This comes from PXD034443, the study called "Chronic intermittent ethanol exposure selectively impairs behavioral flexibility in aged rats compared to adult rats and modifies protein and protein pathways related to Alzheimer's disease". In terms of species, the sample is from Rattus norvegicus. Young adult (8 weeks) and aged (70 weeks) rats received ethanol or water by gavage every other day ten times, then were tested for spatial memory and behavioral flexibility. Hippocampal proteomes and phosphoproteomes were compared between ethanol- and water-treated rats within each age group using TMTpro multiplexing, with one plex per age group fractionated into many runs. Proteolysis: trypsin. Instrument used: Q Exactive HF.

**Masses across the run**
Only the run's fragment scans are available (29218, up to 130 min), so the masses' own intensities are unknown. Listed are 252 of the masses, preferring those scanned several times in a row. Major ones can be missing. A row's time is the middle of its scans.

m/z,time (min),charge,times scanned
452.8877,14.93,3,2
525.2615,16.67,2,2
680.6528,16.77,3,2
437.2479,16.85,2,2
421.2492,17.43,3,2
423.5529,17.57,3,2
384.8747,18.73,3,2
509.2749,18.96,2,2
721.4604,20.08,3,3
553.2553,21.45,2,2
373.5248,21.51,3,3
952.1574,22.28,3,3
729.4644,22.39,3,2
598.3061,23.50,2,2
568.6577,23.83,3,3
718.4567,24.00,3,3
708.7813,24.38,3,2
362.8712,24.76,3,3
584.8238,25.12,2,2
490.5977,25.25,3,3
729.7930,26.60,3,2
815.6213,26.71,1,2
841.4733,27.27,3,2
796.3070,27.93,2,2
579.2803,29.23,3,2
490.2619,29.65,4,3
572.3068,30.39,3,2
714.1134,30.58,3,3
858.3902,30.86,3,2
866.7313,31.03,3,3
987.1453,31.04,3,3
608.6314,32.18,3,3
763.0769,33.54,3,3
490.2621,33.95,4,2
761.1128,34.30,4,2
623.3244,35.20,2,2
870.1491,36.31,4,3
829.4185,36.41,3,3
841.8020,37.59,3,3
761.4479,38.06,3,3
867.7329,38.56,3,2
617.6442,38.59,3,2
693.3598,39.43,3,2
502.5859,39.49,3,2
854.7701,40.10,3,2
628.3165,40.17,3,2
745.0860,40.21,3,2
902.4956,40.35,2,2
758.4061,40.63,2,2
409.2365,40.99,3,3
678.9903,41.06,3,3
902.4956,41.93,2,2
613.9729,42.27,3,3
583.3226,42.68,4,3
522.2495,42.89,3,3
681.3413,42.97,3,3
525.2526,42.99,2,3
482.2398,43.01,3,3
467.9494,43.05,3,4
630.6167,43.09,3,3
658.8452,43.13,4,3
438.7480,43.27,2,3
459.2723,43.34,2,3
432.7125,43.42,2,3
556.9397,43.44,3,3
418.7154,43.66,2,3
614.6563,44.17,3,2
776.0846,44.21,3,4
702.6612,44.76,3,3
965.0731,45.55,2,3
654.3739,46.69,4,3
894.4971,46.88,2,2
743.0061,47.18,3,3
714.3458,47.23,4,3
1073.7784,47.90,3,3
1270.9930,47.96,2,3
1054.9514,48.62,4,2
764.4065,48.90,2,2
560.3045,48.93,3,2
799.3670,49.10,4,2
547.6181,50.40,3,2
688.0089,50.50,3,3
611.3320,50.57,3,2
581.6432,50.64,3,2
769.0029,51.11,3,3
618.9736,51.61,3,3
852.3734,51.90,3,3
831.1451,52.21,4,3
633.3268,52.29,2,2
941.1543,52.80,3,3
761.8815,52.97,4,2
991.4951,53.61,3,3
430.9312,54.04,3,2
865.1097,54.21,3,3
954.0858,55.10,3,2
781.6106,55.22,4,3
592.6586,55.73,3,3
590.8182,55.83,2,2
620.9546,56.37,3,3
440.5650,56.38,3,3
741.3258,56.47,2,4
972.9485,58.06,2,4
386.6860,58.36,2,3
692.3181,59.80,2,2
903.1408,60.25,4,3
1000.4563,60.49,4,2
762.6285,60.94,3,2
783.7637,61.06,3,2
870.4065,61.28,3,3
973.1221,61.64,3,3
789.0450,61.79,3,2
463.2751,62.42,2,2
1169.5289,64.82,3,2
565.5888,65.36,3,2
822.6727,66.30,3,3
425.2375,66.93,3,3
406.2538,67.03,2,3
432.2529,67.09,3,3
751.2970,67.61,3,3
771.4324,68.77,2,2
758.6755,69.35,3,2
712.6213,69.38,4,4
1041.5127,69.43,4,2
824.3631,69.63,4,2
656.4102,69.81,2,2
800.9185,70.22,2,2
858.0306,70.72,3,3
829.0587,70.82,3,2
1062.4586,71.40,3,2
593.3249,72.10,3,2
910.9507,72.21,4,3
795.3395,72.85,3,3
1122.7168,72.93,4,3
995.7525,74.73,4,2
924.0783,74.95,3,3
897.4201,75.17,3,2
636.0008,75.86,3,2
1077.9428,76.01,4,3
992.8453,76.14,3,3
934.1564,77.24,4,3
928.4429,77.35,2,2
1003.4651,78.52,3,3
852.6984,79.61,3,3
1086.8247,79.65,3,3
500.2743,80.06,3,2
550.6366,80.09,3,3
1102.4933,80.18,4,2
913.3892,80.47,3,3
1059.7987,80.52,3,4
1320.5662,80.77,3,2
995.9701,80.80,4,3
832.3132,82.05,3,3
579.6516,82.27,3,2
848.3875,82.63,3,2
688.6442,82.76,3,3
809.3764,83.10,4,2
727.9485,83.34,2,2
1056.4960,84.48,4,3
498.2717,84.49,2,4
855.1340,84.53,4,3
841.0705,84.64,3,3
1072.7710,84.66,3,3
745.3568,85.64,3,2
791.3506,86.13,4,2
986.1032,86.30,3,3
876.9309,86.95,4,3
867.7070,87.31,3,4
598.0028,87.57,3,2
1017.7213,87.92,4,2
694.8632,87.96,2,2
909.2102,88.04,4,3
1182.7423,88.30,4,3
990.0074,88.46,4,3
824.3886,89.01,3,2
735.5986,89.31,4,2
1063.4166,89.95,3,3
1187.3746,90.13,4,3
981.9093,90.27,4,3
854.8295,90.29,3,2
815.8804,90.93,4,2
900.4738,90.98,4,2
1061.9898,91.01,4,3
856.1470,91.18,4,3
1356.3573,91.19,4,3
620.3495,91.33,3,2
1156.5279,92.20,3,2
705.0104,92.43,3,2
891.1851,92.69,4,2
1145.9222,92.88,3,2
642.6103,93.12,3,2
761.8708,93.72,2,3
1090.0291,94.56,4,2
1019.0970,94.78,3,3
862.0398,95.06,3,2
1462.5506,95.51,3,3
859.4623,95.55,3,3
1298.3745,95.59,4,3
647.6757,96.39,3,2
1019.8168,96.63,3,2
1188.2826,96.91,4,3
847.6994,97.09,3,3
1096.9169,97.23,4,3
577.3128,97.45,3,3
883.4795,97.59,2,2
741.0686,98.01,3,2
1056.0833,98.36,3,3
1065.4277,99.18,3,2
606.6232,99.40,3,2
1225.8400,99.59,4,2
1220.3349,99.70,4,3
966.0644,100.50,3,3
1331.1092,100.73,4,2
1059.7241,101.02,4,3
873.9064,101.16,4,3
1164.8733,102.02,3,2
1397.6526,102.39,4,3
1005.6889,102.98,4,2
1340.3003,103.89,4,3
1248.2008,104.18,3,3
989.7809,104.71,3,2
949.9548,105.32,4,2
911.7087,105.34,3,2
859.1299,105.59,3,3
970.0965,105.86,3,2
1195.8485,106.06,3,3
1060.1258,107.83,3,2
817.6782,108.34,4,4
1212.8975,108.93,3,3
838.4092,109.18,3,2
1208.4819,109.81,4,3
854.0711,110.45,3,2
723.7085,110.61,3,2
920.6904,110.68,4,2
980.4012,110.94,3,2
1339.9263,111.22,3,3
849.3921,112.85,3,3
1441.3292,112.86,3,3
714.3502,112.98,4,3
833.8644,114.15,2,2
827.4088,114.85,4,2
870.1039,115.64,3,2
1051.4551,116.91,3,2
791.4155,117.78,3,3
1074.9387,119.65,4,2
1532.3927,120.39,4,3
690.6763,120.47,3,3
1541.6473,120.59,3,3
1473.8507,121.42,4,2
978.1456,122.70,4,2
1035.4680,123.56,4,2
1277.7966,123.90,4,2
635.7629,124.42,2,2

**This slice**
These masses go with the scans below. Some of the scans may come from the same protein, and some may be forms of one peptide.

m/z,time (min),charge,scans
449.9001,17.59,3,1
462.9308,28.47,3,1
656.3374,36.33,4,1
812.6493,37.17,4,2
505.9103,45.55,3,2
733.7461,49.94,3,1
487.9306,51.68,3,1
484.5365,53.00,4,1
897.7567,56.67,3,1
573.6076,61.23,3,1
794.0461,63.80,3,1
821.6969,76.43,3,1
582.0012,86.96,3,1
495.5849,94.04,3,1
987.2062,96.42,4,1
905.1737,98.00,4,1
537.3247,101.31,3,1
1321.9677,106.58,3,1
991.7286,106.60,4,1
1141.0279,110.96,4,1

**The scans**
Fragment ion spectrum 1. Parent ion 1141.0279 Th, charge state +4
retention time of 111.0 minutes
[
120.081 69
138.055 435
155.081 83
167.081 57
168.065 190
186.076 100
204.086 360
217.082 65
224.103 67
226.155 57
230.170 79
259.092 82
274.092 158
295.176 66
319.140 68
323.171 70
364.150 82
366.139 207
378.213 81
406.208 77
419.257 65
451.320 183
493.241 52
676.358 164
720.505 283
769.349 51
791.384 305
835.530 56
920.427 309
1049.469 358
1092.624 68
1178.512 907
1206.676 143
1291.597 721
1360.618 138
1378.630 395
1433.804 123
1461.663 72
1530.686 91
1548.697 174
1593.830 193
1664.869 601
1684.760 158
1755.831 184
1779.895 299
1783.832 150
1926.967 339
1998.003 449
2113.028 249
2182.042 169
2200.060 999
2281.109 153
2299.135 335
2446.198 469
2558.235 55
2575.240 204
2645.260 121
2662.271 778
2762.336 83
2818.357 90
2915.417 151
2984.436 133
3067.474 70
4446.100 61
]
Ion assignments:
451.320  y1 +K[+304.2071]
720.505  y3 +LR
835.530  y4 +D
1092.624  y6 +QE
1206.676  y7 +N
1433.804  y9 +NL
1593.830  y10 +C[+57.0215]
1664.869  y11 +A
1779.895  y12 +D
1926.967  y13 +F
1998.003  y14 +A
2113.028  y15 +D
2200.060  y16 +S
2299.135  y17 +V
2446.198  y18 +F
2575.240  y19 +E
2662.271  y20 +S
2818.357  y22 +GV
2915.417  y23 +P
419.257  b1 +[+304.2071]-N
676.358  b3 +QE
791.384  b4 +D
920.427  b5 +E
1049.469  b6 +E
1178.512  b7 +E
1291.597  b8 +I
1378.630  b9 +S
2182.042  y16-H2O
2281.109  y17-H2O
2645.260  y20-NH3
2984.436  y24-H3PO4
1360.618  b9-H2O
1461.663  b10-H2O
1548.697  b11-H3PO4
155.081  internal PG
217.082  internal SE
259.092  internal EE
364.150  internal SEF
120.081  imm. F
Candidates:
- [+304.2071]-NQEDEEEISTS[+79.9663]PGVSEFVSDAFDAC[+57.0215]NLNQEDLRK[+304.2071] (confidence 85%)
- anything else (confidence 15%)

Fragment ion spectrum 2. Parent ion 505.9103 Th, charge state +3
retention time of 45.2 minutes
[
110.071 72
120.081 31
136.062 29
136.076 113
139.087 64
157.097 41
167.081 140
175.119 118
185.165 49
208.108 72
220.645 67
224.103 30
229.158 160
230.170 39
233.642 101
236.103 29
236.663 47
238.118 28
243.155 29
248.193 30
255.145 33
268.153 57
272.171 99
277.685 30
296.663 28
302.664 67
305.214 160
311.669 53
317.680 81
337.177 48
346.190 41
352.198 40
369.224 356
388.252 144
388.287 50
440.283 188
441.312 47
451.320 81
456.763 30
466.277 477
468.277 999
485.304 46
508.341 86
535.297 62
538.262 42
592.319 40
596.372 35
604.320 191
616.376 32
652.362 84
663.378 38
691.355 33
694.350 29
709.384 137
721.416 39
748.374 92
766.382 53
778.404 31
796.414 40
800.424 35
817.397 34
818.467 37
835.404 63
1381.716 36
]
Ion assignments:
175.119  y1 +R
272.171  y2 +P
369.224  y3 +P
466.277  y4 +P
233.642  y4^2
468.277  b1 +[+304.2071]-Y
652.362  b3 +PS
709.384  b4 +G
796.414  b5 +S
255.145  y2-NH3
352.198  y3-NH3
535.297  y5-H3PO4
268.153  y5-H3PO4^2
311.669  y6-H3PO4^2
766.382  y8-H3PO4
778.404  b5-H2O
440.283  a1
136.076  imm. Y
305.214  tag ion
Candidates:
- [+304.2071]-YPSGSSS[+79.9663]PPPR (confidence 99%)

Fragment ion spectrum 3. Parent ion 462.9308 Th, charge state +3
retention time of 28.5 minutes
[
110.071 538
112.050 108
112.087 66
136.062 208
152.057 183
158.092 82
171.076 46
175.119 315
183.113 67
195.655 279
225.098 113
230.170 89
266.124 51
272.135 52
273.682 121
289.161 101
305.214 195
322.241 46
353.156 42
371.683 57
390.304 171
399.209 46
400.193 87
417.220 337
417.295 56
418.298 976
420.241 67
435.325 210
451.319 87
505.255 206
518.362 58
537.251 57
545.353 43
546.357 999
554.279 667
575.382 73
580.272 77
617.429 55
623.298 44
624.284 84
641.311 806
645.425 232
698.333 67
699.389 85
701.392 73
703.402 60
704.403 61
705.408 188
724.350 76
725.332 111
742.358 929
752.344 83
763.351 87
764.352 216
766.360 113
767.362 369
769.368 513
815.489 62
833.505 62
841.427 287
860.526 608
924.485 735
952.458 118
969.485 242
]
Ion assignments:
175.119  y1 +R
841.427  y7
969.485  y8 +Q
418.298  b1 +[+304.2071]-L
546.357  b2 +Q
158.092  y1-NH3
952.458  y8-NH3
390.304  a1
518.362  a2
112.087  imm. R-NH3
305.214  tag ion
Candidates:
- [+304.2071]-LQQQQANPR (confidence 25%)
- anything else (confidence 75%)

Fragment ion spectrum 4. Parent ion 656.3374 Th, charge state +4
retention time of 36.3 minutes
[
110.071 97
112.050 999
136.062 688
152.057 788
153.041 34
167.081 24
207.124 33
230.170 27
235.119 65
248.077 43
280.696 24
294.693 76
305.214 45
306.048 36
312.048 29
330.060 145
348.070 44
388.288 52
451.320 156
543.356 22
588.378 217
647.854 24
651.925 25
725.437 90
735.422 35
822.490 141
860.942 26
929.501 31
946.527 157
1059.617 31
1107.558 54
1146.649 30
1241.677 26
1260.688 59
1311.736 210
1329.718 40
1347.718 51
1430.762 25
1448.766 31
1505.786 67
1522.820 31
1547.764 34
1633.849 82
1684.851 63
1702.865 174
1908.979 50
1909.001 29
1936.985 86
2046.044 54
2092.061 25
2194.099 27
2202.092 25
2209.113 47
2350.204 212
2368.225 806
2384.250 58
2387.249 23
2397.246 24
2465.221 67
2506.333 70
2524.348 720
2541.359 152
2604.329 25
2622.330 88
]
Ion assignments:
451.320  y1 +K[+304.2071]
588.378  y2 +H
294.693  y2^2
725.437  y3 +H
822.490  y4 +P
280.696  b2^2 +[+304.2071]-VR
946.527  b6
1059.617  b7 +L
1146.649  b8 +S
1260.688  b9 +N
1347.718  b10 +S
1448.766  b11 +T
1505.786  b12 +G
1633.849  b13 +Q
543.356  b2-NH3
929.501  b6-NH3
1329.718  b10-H2O
1430.762  b11-H2O
1702.865  b14-H3PO4
1936.985  b16-H3PO4
2622.330  p
110.071  imm. H
305.214  tag ion
Candidates:
- [+304.2071]-VRPSSDLSNSTGQS[+79.9663]PHHK[+304.2071] (confidence 99%)

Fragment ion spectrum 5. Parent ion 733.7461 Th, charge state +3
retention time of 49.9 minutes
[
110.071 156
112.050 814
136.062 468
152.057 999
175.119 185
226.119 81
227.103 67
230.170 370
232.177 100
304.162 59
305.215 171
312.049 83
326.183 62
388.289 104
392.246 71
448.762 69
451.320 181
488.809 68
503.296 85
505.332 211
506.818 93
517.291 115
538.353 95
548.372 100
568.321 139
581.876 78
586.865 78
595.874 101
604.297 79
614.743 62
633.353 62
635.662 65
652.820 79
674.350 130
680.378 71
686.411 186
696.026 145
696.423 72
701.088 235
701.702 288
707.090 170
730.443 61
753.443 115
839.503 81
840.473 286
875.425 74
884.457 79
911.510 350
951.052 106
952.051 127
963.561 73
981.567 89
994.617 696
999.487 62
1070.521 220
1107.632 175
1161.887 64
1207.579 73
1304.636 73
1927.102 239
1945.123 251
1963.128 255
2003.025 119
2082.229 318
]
Ion assignments:
451.320  y1 +K[+304.2071]
538.353  y2 +S
696.423  y4 +SA
753.443  y5 +G
840.473  y6 +S
911.510  y7 +A
1107.632  y9 +PV
392.246  b1 +[+304.2071]-S
680.378  b7^2
994.617  b4-H3PO4
595.874  b6-H3PO4^2
701.088  p-H3PO4^3
305.215  tag ion
Candidates:
- [+304.2071]-SK[+304.2071]TS[+79.9663]PVASGSASK[+304.2071] (confidence 90%)
- [+304.2071]-SK[+304.2071]T[+79.9663]SPVASGSASK[+304.2071] (confidence 5%)

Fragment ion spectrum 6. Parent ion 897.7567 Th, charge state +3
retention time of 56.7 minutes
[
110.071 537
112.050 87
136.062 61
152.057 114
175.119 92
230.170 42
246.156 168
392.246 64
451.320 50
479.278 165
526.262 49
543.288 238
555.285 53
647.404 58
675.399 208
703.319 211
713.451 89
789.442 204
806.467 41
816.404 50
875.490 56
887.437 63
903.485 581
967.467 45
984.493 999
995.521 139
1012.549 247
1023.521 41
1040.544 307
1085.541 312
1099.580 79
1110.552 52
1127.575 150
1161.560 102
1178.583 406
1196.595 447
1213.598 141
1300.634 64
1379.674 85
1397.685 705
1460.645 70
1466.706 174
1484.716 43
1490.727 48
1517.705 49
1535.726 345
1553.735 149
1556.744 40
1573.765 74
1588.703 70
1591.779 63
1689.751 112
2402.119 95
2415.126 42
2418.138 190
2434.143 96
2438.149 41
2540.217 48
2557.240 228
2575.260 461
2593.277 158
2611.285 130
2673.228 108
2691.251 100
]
Ion assignments:
175.119  y1 +R
246.156  y2 +A
543.288  y5 +PAE
703.319  y6 +C[+57.0215]
816.404  y7 +L
887.437  y8 +A
984.493  y9 +P
1085.541  y10 +T
1213.598  y11 +Q
1300.634  y12 +S
1397.685  y13 +P
392.246  b1 +[+304.2071]-S
479.278  b2 +S
675.399  b4 +PV
789.442  b5 +N
903.485  b6 +N
1040.544  b7 +H
1127.575  b8 +S
526.262  y5-NH3
967.467  y9-NH3
1379.674  y13-H2O
1466.706  y14-H3PO4
1553.735  y15-H3PO4
1023.521  b7-NH3
1110.552  b8-NH3
555.285  b8-H2O^2
1196.595  b9-H3PO4
1460.645  b11-H2O
1588.703  b12-H2O
1689.751  b13-H2O
647.404  a4
875.490  a6
1012.549  a7
1099.580  a8
2691.251  p
110.071  imm. H
Candidates:
- [+304.2071]-SSPVNNHSS[+79.9663]PSQTPALC[+57.0215]PAEAR (confidence 95%)

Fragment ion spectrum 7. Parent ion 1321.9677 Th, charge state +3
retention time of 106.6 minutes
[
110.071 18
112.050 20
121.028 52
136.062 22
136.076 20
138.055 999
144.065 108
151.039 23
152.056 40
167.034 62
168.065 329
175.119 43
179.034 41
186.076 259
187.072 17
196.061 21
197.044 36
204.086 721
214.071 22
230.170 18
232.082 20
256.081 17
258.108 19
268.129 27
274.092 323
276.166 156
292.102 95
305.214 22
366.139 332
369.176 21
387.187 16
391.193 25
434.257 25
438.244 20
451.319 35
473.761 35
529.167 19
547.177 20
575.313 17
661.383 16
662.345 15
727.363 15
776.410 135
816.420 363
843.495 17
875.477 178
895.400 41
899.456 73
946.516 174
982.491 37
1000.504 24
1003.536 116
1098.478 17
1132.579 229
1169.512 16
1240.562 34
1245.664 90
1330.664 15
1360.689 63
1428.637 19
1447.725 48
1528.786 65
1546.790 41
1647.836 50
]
Ion assignments:
175.119  y1 +R
276.166  y2 +T
391.193  y3 +D
575.313  y5 +AI
662.345  y6 +S
816.420  y8 +PG
1098.478  y10 +TT[+79.9663]
1169.512  y11 +A
1240.562  y12 +A
1428.637  y14 +ST
434.257  b1 +[+304.2071]-E
661.383  b3 +IN
776.410  b4 +D
875.477  b5 +V
946.516  b6 +A
1003.536  b7 +G
1132.579  b8 +E
1245.664  b9 +I
1360.689  b10 +D
1447.725  b11 +S
1546.790  b12 +V
1647.836  b13 +T
899.456  y9-H3PO4
1000.504  y10-H3PO4
1330.664  y14-H3PO4
1528.786  b12-H2O
258.108  internal AGE
387.187  internal PSTT
305.214  tag ion
Candidates:
- [+304.2071]-EINDVAGEIDSVTSSGTAPSTTVSTAATT[+79.9663]PGSAIDTR (confidence 98%)

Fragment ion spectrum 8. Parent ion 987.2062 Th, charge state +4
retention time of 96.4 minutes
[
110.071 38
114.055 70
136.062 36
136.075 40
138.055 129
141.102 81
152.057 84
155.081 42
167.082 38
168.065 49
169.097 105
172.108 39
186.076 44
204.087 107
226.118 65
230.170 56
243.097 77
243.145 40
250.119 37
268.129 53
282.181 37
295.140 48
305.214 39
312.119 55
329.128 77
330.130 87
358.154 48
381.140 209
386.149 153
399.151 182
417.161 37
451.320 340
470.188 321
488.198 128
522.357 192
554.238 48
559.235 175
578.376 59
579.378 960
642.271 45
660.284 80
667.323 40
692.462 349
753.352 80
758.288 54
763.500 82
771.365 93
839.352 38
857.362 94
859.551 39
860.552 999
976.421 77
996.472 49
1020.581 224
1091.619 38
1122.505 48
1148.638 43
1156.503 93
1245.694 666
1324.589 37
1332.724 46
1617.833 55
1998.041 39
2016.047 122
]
Ion assignments:
451.320  y1 +K[+304.2071]
522.357  y2 +A
579.378  y3 +G
692.462  y4 +L
763.500  y5 +A
860.552  y6 +P
1020.581  y7 +C[+57.0215]
1091.619  y8 +A
1148.638  y9 +G
1245.694  y10 +P
1332.724  y11 +S
1617.833  y16
2016.047  y20
114.055  b1 +[+42.0106]-A
243.097  b2 +E
330.130  b3 +S
417.161  b4 +S
488.198  b5 +A
559.235  b6 +A
660.284  b7 +T
1998.041  y20-H2O
312.119  b3-H2O
399.151  b4-H2O
470.188  b5-H2O
642.271  b7-H2O
857.362  b9-H3PO4
141.102  internal PA-CO
155.081  internal PG
169.097  internal PA
226.118  internal PGA
282.181  internal PAL
329.128  internal AC[+57.0215]P
386.149  internal PGAC[+57.0215]
554.238  internal PGAC[+57.0215]PA
305.214  tag ion
Candidates:
- [+42.0106]-AESSAATQS[+79.9663]PSVSSSSSGAEPSTLGGGGGSPGAC[+57.0215]PALGAK[+304.2071] (confidence 80%)
- anything else (confidence 20%)

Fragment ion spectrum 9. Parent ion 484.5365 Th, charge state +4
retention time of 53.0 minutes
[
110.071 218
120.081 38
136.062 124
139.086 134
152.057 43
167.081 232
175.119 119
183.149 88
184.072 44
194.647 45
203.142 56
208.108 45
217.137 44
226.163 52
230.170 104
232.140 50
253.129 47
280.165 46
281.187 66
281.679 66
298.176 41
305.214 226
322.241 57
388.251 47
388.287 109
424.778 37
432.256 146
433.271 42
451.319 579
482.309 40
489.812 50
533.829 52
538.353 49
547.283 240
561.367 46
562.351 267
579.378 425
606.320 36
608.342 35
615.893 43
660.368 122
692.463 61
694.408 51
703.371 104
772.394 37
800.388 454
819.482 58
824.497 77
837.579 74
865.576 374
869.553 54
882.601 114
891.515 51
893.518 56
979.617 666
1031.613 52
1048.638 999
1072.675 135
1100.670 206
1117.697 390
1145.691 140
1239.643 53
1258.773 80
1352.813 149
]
Ion assignments:
451.319  y1 +K[+304.2071]
226.163  y1^2
579.378  y2 +Q
692.463  y3 +L
433.271  b1 +[+304.2071]-Q
865.576  b2 +K[+304.2071]
979.617  b3 +N
561.367  y2-H2O
562.351  y2-NH3
281.679  y2-NH3^2
424.778  b2-NH3^2
1048.638  b4-H3PO4
1145.691  b5-H3PO4
1258.773  b6-H3PO4
837.579  a2
305.214  tag ion
Candidates:
- [+304.2071]-QK[+304.2071]NS[+79.9663]PLQK[+304.2071] (confidence 99%)

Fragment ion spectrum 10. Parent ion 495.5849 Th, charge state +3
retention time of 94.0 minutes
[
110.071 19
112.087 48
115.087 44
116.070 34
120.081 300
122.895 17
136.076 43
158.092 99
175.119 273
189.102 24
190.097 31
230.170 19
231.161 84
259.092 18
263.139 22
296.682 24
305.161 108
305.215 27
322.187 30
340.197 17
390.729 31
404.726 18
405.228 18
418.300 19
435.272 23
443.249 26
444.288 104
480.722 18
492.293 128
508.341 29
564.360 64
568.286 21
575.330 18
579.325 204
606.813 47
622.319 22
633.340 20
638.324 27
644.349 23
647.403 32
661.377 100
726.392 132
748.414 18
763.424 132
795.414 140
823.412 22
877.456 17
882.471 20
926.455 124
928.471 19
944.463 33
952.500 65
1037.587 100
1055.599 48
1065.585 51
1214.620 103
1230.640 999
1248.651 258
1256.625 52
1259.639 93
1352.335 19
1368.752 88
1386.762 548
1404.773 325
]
Ion assignments:
175.119  y1 +R
322.187  y2 +F
435.272  y3 +I
492.293  y4 +G
579.325  y5 +S
726.392  y6 +F
231.161  b1^2 +[+304.2071]-R
296.682  b2^2 +M
158.092  y1-NH3
305.161  y2-NH3
795.414  y7-H3PO4
926.455  y8-H3PO4
575.330  b2-NH3
661.377  b3-H3PO4
404.726  b4-H3PO4^2
952.500  b6-H3PO4
1065.585  b7-H3PO4
564.360  a2
112.087  imm. R-NH3
120.081  imm. F
305.215  tag ion
405.228  b4-H3PO4^2 iso1
Candidates:
- [+304.2071]-RMS[+79.9663]FSGIFR (confidence 99%)

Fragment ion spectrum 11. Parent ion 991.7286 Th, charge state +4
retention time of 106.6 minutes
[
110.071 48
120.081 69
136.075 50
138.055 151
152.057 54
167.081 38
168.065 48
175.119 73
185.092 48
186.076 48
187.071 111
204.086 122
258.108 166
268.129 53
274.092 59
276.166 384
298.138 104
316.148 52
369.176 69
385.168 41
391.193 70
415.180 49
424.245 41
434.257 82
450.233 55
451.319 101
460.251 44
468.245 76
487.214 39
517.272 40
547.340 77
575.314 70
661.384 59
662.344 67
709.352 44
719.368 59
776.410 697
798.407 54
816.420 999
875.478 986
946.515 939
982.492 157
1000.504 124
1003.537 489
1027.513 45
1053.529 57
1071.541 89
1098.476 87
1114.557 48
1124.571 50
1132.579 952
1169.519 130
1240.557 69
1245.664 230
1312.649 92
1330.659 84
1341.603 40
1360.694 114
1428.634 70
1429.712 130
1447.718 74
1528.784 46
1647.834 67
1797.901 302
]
Same neutral mass as scan 7, in a different charge state and at about the same time. Recurring here: scan 7's y3, y5, y6, y8, y10, y11, y12 and y14.
Ion assignments:
175.119  y1 +R
276.166  y2 +T
391.193  y3 +D
575.314  y5 +AI
662.344  y6 +S
719.368  y7 +G
816.420  y8 +P
1098.476  y10 +TT[+79.9663]
1169.519  y11 +A
1240.557  y12 +A
1341.603  y13 +T
1428.634  y14 +S
434.257  b1 +[+304.2071]-E
547.340  b2 +I
661.384  b3 +N
776.410  b4 +D
875.478  b5 +V
946.515  b6 +A
1003.537  b7 +G
1132.579  b8 +E
1245.664  b9 +I
1360.694  b10 +D
1447.718  b11 +S
1647.834  b13 +VT
798.407  y8-H2O
450.233  y9-H3PO4^2
1000.504  y10-H3PO4
1071.541  y11-H3PO4
1330.659  y14-H3PO4
1429.712  b11-H2O
1528.784  b12-H2O
167.081  internal PS-H2O
185.092  internal PS
187.071  internal GE
258.108  internal AGE
298.138  internal IDS-H2O
316.148  internal IDS
415.180  internal GEID
Candidates:
- [+304.2071]-EINDVAGEIDSVTSSGTAPSTTVSTAATT[+79.9663]PGSAIDTR (confidence 95%)

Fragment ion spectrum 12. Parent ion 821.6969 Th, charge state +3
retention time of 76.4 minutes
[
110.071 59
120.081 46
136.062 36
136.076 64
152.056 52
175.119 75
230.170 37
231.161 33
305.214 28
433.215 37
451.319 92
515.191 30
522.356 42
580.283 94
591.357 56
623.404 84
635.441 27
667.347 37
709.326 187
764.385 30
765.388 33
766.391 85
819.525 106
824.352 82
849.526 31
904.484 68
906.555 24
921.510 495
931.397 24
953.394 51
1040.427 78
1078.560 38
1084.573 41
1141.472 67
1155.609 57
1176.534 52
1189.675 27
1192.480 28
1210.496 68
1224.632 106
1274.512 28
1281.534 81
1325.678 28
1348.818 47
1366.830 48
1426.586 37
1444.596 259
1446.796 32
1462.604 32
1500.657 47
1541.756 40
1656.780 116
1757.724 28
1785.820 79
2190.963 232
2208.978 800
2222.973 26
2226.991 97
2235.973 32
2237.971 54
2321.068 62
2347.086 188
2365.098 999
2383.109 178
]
Ion assignments:
175.119  y1 +R
433.215  y4 +GSN
580.283  y5 +F
709.326  y6 +E
824.352  y7 +D
953.394  y8 +E
1040.427  y9 +S
1141.472  y10 +T
231.161  b1^2 +[+304.2071]-R
921.510  b5
1084.573  b6 +Y
1155.609  b7 +A
1210.496  y11-H3PO4
1281.534  y12-H3PO4
1444.596  y13-H3PO4
1757.724  y16-H3PO4
591.357  b2-NH3
904.484  b5-NH3
1224.632  b8-H3PO4
1325.678  b9-H3PO4
1541.756  b11-H3PO4
1656.780  b12-H3PO4
1785.820  b13-H3PO4
120.081  imm. F
136.076  imm. Y
305.214  tag ion
Candidates:
- [+304.2071]-RFPTDYAS[+79.9663]TSEDEFGSNR (confidence 98%)

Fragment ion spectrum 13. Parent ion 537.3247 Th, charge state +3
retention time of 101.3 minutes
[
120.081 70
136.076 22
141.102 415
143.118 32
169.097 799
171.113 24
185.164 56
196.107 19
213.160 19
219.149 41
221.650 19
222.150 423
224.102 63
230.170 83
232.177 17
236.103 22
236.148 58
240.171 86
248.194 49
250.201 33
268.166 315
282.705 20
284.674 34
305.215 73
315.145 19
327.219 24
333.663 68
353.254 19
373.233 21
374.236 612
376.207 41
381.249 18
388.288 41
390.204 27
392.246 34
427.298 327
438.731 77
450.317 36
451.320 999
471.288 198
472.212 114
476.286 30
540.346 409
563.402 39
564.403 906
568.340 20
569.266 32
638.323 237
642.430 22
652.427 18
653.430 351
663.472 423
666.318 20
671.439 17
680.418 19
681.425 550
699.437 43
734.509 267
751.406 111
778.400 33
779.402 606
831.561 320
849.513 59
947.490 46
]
Ion assignments:
451.320  y1 +K[+304.2071]
564.403  y2 +I
282.705  y2^2
663.472  y3 +V
734.509  y4 +A
831.561  y5 +P
472.212  b1 +[+304.2071]-S[+79.9663]
569.266  b2 +P
666.318  b3 +P
779.402  b4 +L
947.490  b6 +PA
471.288  b2-H3PO4
568.340  b3-H3PO4
681.425  b4-H3PO4
849.513  b6-H3PO4
638.323  a3
751.406  a4
141.102  internal PA-CO
143.118  internal AV-CO
169.097  internal PA
171.113  internal AV
185.164  internal VI-CO
213.160  internal VI
268.166  internal PAV
381.249  internal LPAV
476.286  internal PPLPA
305.215  tag ion
Candidates:
- [+304.2071]-S[+79.9663]PPLPAVIK[+304.2071] (confidence 99%)

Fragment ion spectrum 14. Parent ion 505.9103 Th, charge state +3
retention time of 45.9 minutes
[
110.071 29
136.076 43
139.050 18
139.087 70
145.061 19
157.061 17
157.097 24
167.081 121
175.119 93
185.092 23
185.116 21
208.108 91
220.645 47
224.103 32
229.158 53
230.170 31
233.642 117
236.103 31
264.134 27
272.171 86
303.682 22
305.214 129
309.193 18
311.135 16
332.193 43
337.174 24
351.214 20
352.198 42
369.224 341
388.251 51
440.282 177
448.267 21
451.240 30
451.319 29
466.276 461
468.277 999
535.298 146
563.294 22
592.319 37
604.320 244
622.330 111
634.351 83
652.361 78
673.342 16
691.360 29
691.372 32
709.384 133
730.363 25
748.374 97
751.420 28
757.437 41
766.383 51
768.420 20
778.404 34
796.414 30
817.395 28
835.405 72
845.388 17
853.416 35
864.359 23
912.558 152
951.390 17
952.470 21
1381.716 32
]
Same precursor as scan 2. The peaks in common include that scan's b3, b4, b5, y1, y2, y3, y4 and y4^2.
Ion assignments:
175.119  y1 +R
272.171  y2 +P
369.224  y3 +P
185.116  y3^2
466.276  y4 +P
233.642  y4^2
864.359  y8
951.390  y9 +S
468.277  b1 +[+304.2071]-Y
652.361  b3 +PS
709.384  b4 +G
796.414  b5 +S
351.214  y3-H2O
352.198  y3-NH3
448.267  y4-H2O
535.298  y5-H3PO4
622.330  y6-H3PO4
766.383  y8-H3PO4
853.416  y9-H3PO4
634.351  b3-H2O
691.372  b4-H2O
778.404  b5-H2O
952.470  b7-H3PO4
440.282  a1
768.420  a5
145.061  internal SG
157.097  internal PS-CO
167.081  internal PS-H2O
185.092  internal PS
136.076  imm. Y
305.214  tag ion
Candidates:
- [+304.2071]-YPSGSSS[+79.9663]PPPR (confidence 98%)

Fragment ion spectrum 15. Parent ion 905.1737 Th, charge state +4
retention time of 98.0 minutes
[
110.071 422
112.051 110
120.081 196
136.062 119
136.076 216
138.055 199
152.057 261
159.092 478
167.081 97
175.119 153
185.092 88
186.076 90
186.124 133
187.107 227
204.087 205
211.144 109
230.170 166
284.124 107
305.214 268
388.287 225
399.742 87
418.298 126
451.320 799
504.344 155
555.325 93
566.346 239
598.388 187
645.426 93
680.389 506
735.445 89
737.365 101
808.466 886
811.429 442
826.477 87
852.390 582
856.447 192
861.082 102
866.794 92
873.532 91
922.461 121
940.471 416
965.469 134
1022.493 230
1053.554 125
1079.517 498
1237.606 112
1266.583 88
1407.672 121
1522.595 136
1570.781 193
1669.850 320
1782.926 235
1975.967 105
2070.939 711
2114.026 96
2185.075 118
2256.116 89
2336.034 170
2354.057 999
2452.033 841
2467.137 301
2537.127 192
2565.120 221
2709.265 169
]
Ion assignments:
451.320  y1 +K[+304.2071]
566.346  y2 +D
680.389  y3 +N
811.429  y4 +M
940.471  y5 +E
1053.554  y6 +L
737.365  b4
852.390  b5 +D
965.469  b6 +L
1022.493  b7 +G
1079.517  b8 +G
1407.672  b11 +WAA
2452.033  b20
2565.120  b21 +L
922.461  y5-H2O
1975.967  y15-H3PO4
2336.034  y18-NH3
2070.939  b17-H3PO4
2354.057  b20-H3PO4
2467.137  b21-H3PO4
2709.265  b23-H3PO4
2537.127  a21
284.124  internal PAD
110.071  imm. H
159.092  imm. W
305.214  tag ion
Candidates:
- [+304.2071]-ESTDDLGGWAAHGDRES[+79.9663]PADLLEMNDK[+304.2071] (confidence 99%)

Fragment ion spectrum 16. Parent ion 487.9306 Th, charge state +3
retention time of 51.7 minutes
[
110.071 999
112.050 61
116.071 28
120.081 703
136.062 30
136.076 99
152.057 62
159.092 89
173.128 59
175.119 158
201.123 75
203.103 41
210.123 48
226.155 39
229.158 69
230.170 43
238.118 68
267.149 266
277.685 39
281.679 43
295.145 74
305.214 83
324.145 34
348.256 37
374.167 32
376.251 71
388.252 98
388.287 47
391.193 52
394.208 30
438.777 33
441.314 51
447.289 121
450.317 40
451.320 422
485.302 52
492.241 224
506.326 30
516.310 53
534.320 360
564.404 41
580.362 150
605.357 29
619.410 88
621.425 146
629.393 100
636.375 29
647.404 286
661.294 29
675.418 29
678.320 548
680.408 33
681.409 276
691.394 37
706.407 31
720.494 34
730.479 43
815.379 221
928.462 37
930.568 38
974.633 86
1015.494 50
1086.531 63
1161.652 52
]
Ion assignments:
175.119  y1 +R
391.193  y3 +SE
492.241  y4 +T
678.320  y5 +W
815.379  y6 +H
928.462  y7 +L
1015.494  y8 +S
1086.531  y9 +A
376.251  b1 +[+304.2071]-A
447.289  b2 +A
534.320  b3 +S
647.404  b4 +L
374.167  y3-NH3
661.294  y5-NH3
516.310  b3-H2O
629.393  b4-H2O
348.256  a1
506.326  a3
619.410  a4
173.128  internal SL-CO
201.123  internal SL
324.145  internal HW
110.071  imm. H
159.092  imm. W
305.214  tag ion
Candidates:
- [+304.2071]-AASLHWTSER (confidence 99%)

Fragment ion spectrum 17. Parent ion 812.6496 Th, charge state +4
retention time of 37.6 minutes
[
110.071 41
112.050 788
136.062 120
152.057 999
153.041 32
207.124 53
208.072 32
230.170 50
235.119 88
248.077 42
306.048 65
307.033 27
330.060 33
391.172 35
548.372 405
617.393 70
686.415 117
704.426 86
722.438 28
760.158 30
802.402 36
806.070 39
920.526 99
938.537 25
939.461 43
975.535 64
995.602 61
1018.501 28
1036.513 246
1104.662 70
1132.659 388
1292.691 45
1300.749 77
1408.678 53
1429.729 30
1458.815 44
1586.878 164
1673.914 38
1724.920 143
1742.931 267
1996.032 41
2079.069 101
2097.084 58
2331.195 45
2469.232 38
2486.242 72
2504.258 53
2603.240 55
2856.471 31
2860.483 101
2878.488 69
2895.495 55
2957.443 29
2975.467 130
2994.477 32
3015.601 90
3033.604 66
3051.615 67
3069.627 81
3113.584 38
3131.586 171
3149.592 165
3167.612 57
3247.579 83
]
Ion assignments: no ion series assigned
Candidates: unidentified

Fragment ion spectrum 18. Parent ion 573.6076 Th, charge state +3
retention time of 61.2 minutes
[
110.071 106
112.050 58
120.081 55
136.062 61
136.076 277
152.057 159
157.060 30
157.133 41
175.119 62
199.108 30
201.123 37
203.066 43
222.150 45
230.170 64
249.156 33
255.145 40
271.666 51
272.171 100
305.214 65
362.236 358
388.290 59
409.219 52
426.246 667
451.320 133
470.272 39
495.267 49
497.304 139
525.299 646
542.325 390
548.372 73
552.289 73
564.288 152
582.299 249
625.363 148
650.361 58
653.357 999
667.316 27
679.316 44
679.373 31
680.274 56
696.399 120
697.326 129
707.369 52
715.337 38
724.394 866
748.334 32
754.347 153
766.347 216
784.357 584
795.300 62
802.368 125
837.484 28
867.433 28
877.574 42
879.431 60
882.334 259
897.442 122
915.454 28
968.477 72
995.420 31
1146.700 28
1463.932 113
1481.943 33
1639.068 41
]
Ion assignments:
175.119  y1 +R
272.171  y2 +P
426.246  y4 +PG
680.274  y6 +SS[+79.9663]
795.300  y7 +D
882.334  y8 +S
995.420  y9 +L
362.236  b1 +[+304.2071]-G
525.299  b2 +Y
653.357  b3 +Q
724.394  b4 +A
837.484  b5 +L
255.145  y2-NH3
409.219  y4-NH3
495.267  y5-H3PO4
582.299  y6-H3PO4
697.326  y7-H3PO4
784.357  y8-H3PO4
897.442  y9-H3PO4
968.477  y10-H3PO4
707.369  b4-NH3
497.304  a2
625.363  a3
696.399  a4
201.123  internal LS
203.066  internal SD
136.076  imm. Y
305.214  tag ion
Candidates:
- [+304.2071]-GYQALSDSS[+79.9663]PGPR (confidence 90%)
- [+304.2071]-GYQALSDS[+79.9663]SPGPR (confidence 5%)

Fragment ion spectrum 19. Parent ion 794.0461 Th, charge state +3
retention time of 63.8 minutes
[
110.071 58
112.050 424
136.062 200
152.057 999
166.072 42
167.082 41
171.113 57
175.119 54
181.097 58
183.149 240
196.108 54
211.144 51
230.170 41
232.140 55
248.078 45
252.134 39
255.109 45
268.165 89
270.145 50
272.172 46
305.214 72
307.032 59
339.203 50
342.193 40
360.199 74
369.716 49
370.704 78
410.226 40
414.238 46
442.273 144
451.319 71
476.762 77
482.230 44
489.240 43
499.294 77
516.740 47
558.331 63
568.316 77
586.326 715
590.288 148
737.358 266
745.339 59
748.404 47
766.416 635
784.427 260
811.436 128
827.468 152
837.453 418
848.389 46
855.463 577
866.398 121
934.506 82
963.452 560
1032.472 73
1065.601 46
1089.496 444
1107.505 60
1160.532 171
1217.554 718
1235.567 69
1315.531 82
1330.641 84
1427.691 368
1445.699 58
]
Ion assignments:
175.119  y1 +R
232.140  y2 +G
360.199  y3 +Q
489.240  y4 +E
590.288  y5 +T
737.358  y6 +F
866.398  y7 +E
963.452  y8 +P
482.230  y8^2
1315.531  y12
442.273  b1 +[+304.2071]-H
499.294  b2 +G
586.326  b3 +S
342.193  b4^2 +P
784.427  b5 +T
855.463  b6 +A
476.762  b7^2 +P
1065.601  b8 +I
848.389  y7-H2O
1032.472  y9-H3PO4
516.740  y9-H3PO4^2
1089.496  y10-H3PO4
1160.532  y11-H3PO4
1217.554  y12-H3PO4
1330.641  y13-H3PO4
1427.691  y14-H3PO4
568.316  b3-H2O
766.416  b5-H2O
837.453  b6-H2O
934.506  b7-H2O
558.331  a3
827.468  a6
171.113  internal IG
183.149  internal PI-CO
211.144  internal PI
252.134  internal PTA-H2O
268.165  internal PIG
270.145  internal PTA
339.203  internal APIG
110.071  imm. H
305.214  tag ion
Candidates:
- [+304.2071]-HGSPTAPIGAGS[+79.9663]PEFTEQGR (confidence 99%)

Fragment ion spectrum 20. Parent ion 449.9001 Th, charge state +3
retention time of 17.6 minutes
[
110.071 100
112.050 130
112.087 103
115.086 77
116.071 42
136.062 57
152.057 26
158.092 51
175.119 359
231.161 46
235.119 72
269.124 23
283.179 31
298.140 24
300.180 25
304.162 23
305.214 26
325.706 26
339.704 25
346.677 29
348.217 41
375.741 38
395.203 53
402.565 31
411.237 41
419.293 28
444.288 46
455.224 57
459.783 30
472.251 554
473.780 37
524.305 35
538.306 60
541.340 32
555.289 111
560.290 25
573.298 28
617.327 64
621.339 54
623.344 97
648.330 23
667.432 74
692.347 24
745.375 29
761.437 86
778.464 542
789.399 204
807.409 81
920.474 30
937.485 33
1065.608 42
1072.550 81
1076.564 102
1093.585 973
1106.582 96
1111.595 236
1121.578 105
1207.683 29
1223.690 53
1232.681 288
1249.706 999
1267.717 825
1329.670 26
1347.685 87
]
Ion assignments:
175.119  y1 +R
304.162  y2 +E
472.251  y4 +PA
231.161  b1^2 +[+304.2071]-R
348.217  b3^2 +PH
158.092  y1-NH3
455.224  y4-NH3
555.289  y5-H3PO4
692.347  y6-H3PO4
346.677  y6-H3PO4^2
789.399  y7-H3PO4
395.203  y7-H3PO4^2
541.340  b2-NH3
339.704  b3-NH3^2
778.464  b4-H3PO4
473.780  b6-H3PO4^2
538.306  b7-H3PO4^2
667.432  a3
1347.685  p
298.140  internal PAE
110.071  imm. H
112.087  imm. R-NH3
305.214  tag ion
Candidates:
- [+304.2071]-RPHT[+79.9663]PAER (confidence 99%)

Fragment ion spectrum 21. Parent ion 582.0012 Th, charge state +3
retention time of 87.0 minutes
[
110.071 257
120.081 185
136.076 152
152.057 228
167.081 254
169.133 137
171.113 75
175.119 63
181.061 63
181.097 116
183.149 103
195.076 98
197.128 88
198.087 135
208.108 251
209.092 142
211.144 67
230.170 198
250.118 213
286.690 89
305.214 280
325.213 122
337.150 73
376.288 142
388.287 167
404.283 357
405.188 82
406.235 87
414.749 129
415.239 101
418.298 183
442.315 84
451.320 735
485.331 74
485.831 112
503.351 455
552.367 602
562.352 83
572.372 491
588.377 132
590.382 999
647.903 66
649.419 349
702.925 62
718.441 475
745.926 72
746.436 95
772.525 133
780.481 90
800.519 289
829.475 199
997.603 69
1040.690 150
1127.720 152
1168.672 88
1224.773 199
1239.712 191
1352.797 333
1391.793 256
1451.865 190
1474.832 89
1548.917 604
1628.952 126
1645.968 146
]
Ion assignments:
451.320  y1 +K[+304.2071]
552.367  y2 +T
649.419  y3 +P
325.213  y3^2
404.283  b1 +[+304.2071]-V
503.351  b2 +V
590.382  b3 +S
800.519  b5 +PL
718.441  y4-H3PO4
572.372  b3-H2O
997.603  b7-H3PO4
376.288  a1
772.525  a5
305.214  tag ion
Candidates:
- [+304.2071]-VVSPLQS[+79.9663]PTK[+304.2071] (confidence 99%)

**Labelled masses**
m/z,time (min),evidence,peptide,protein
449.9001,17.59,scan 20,[+304.2071]-RPHT[+79.9663]PAER,Plekha7
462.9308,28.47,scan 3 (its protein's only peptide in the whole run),[+304.2071]-LQQQQANPR (only a guess),"Urb2, if the peptide is right (rests on one peptide)"
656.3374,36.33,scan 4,[+304.2071]-VRPSSDLSNSTGQS[+79.9663]PHHK[+304.2071],Mark3
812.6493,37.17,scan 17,not assigned,-
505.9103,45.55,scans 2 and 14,[+304.2071]-YPSGSSS[+79.9663]PPPR,Plekha7
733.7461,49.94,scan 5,[+304.2071]-SK[+304.2071]TS[+79.9663]PVASGSASK[+304.2071] (site uncertain),Cep170
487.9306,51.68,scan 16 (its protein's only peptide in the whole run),[+304.2071]-AASLHWTSER,Sdhd (rests on one peptide)
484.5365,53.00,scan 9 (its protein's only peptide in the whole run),[+304.2071]-QK[+304.2071]NS[+79.9663]PLQK[+304.2071],Vps13c (rests on one peptide)
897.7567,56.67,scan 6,[+304.2071]-SSPVNNHSS[+79.9663]PSQTPALC[+57.0215]PAEAR,Cep170
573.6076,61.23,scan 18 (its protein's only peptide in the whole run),[+304.2071]-GYQALSDSS[+79.9663]PGPR (site uncertain),Sema4b (rests on one peptide)
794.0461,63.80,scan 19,[+304.2071]-HGSPTAPIGAGS[+79.9663]PEFTEQGR,Plekha7
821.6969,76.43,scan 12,[+304.2071]-RFPTDYAS[+79.9663]TSEDEFGSNR,Cep170
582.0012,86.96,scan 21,[+304.2071]-VVSPLQS[+79.9663]PTK[+304.2071],Plekha7
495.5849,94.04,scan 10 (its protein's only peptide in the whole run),[+304.2071]-RMS[+79.9663]FSGIFR,Prkag2 (rests on one peptide)
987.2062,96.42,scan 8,[+42.0106]-AESSAATQS[+79.9663]PSVSSSSSGAEPSTLGGGGGSPGAC[+57.0215]PALGAK[+304.2071] (uncertain),"Rtn3, if the peptide is right"
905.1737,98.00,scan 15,[+304.2071]-ESTDDLGGWAAHGDRES[+79.9663]PADLLEMNDK[+304.2071],Rtn3
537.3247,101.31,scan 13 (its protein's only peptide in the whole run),[+304.2071]-S[+79.9663]PPLPAVIK[+304.2071],Morc2 (rests on one peptide)
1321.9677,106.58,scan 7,[+304.2071]-EINDVAGEIDSVTSSGTAPSTTVSTAATT[+79.9663]PGSAIDTR,Cep170
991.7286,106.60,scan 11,[+304.2071]-EINDVAGEIDSVTSSGTAPSTTVSTAATT[+79.9663]PGSAIDTR,Cep170
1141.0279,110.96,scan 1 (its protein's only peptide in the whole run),[+304.2071]-NQEDEEEISTS[+79.9663]PGVSEFVSDAFDAC[+57.0215]NLNQEDLRK[+304.2071],Syap1 (rests on one peptide)

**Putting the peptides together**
- Scans 2, 14, 19, 20 and 21: 4 peptides of Pleckstrin homology domain containing A7 (Plekha7, A0A8I6A1V7). These scans cover residues 428-438, 483-502, 535-542 and 917-926 of its 1311 residues.
- Scans 5, 6, 7, 11 and 12: 4 peptides of Centrosomal protein 170 (Cep170, A0A0G2K315). These scans cover residues 1128-1140, 1284-1301, 1367-1403 and 1583-1604 of its 1650 residues.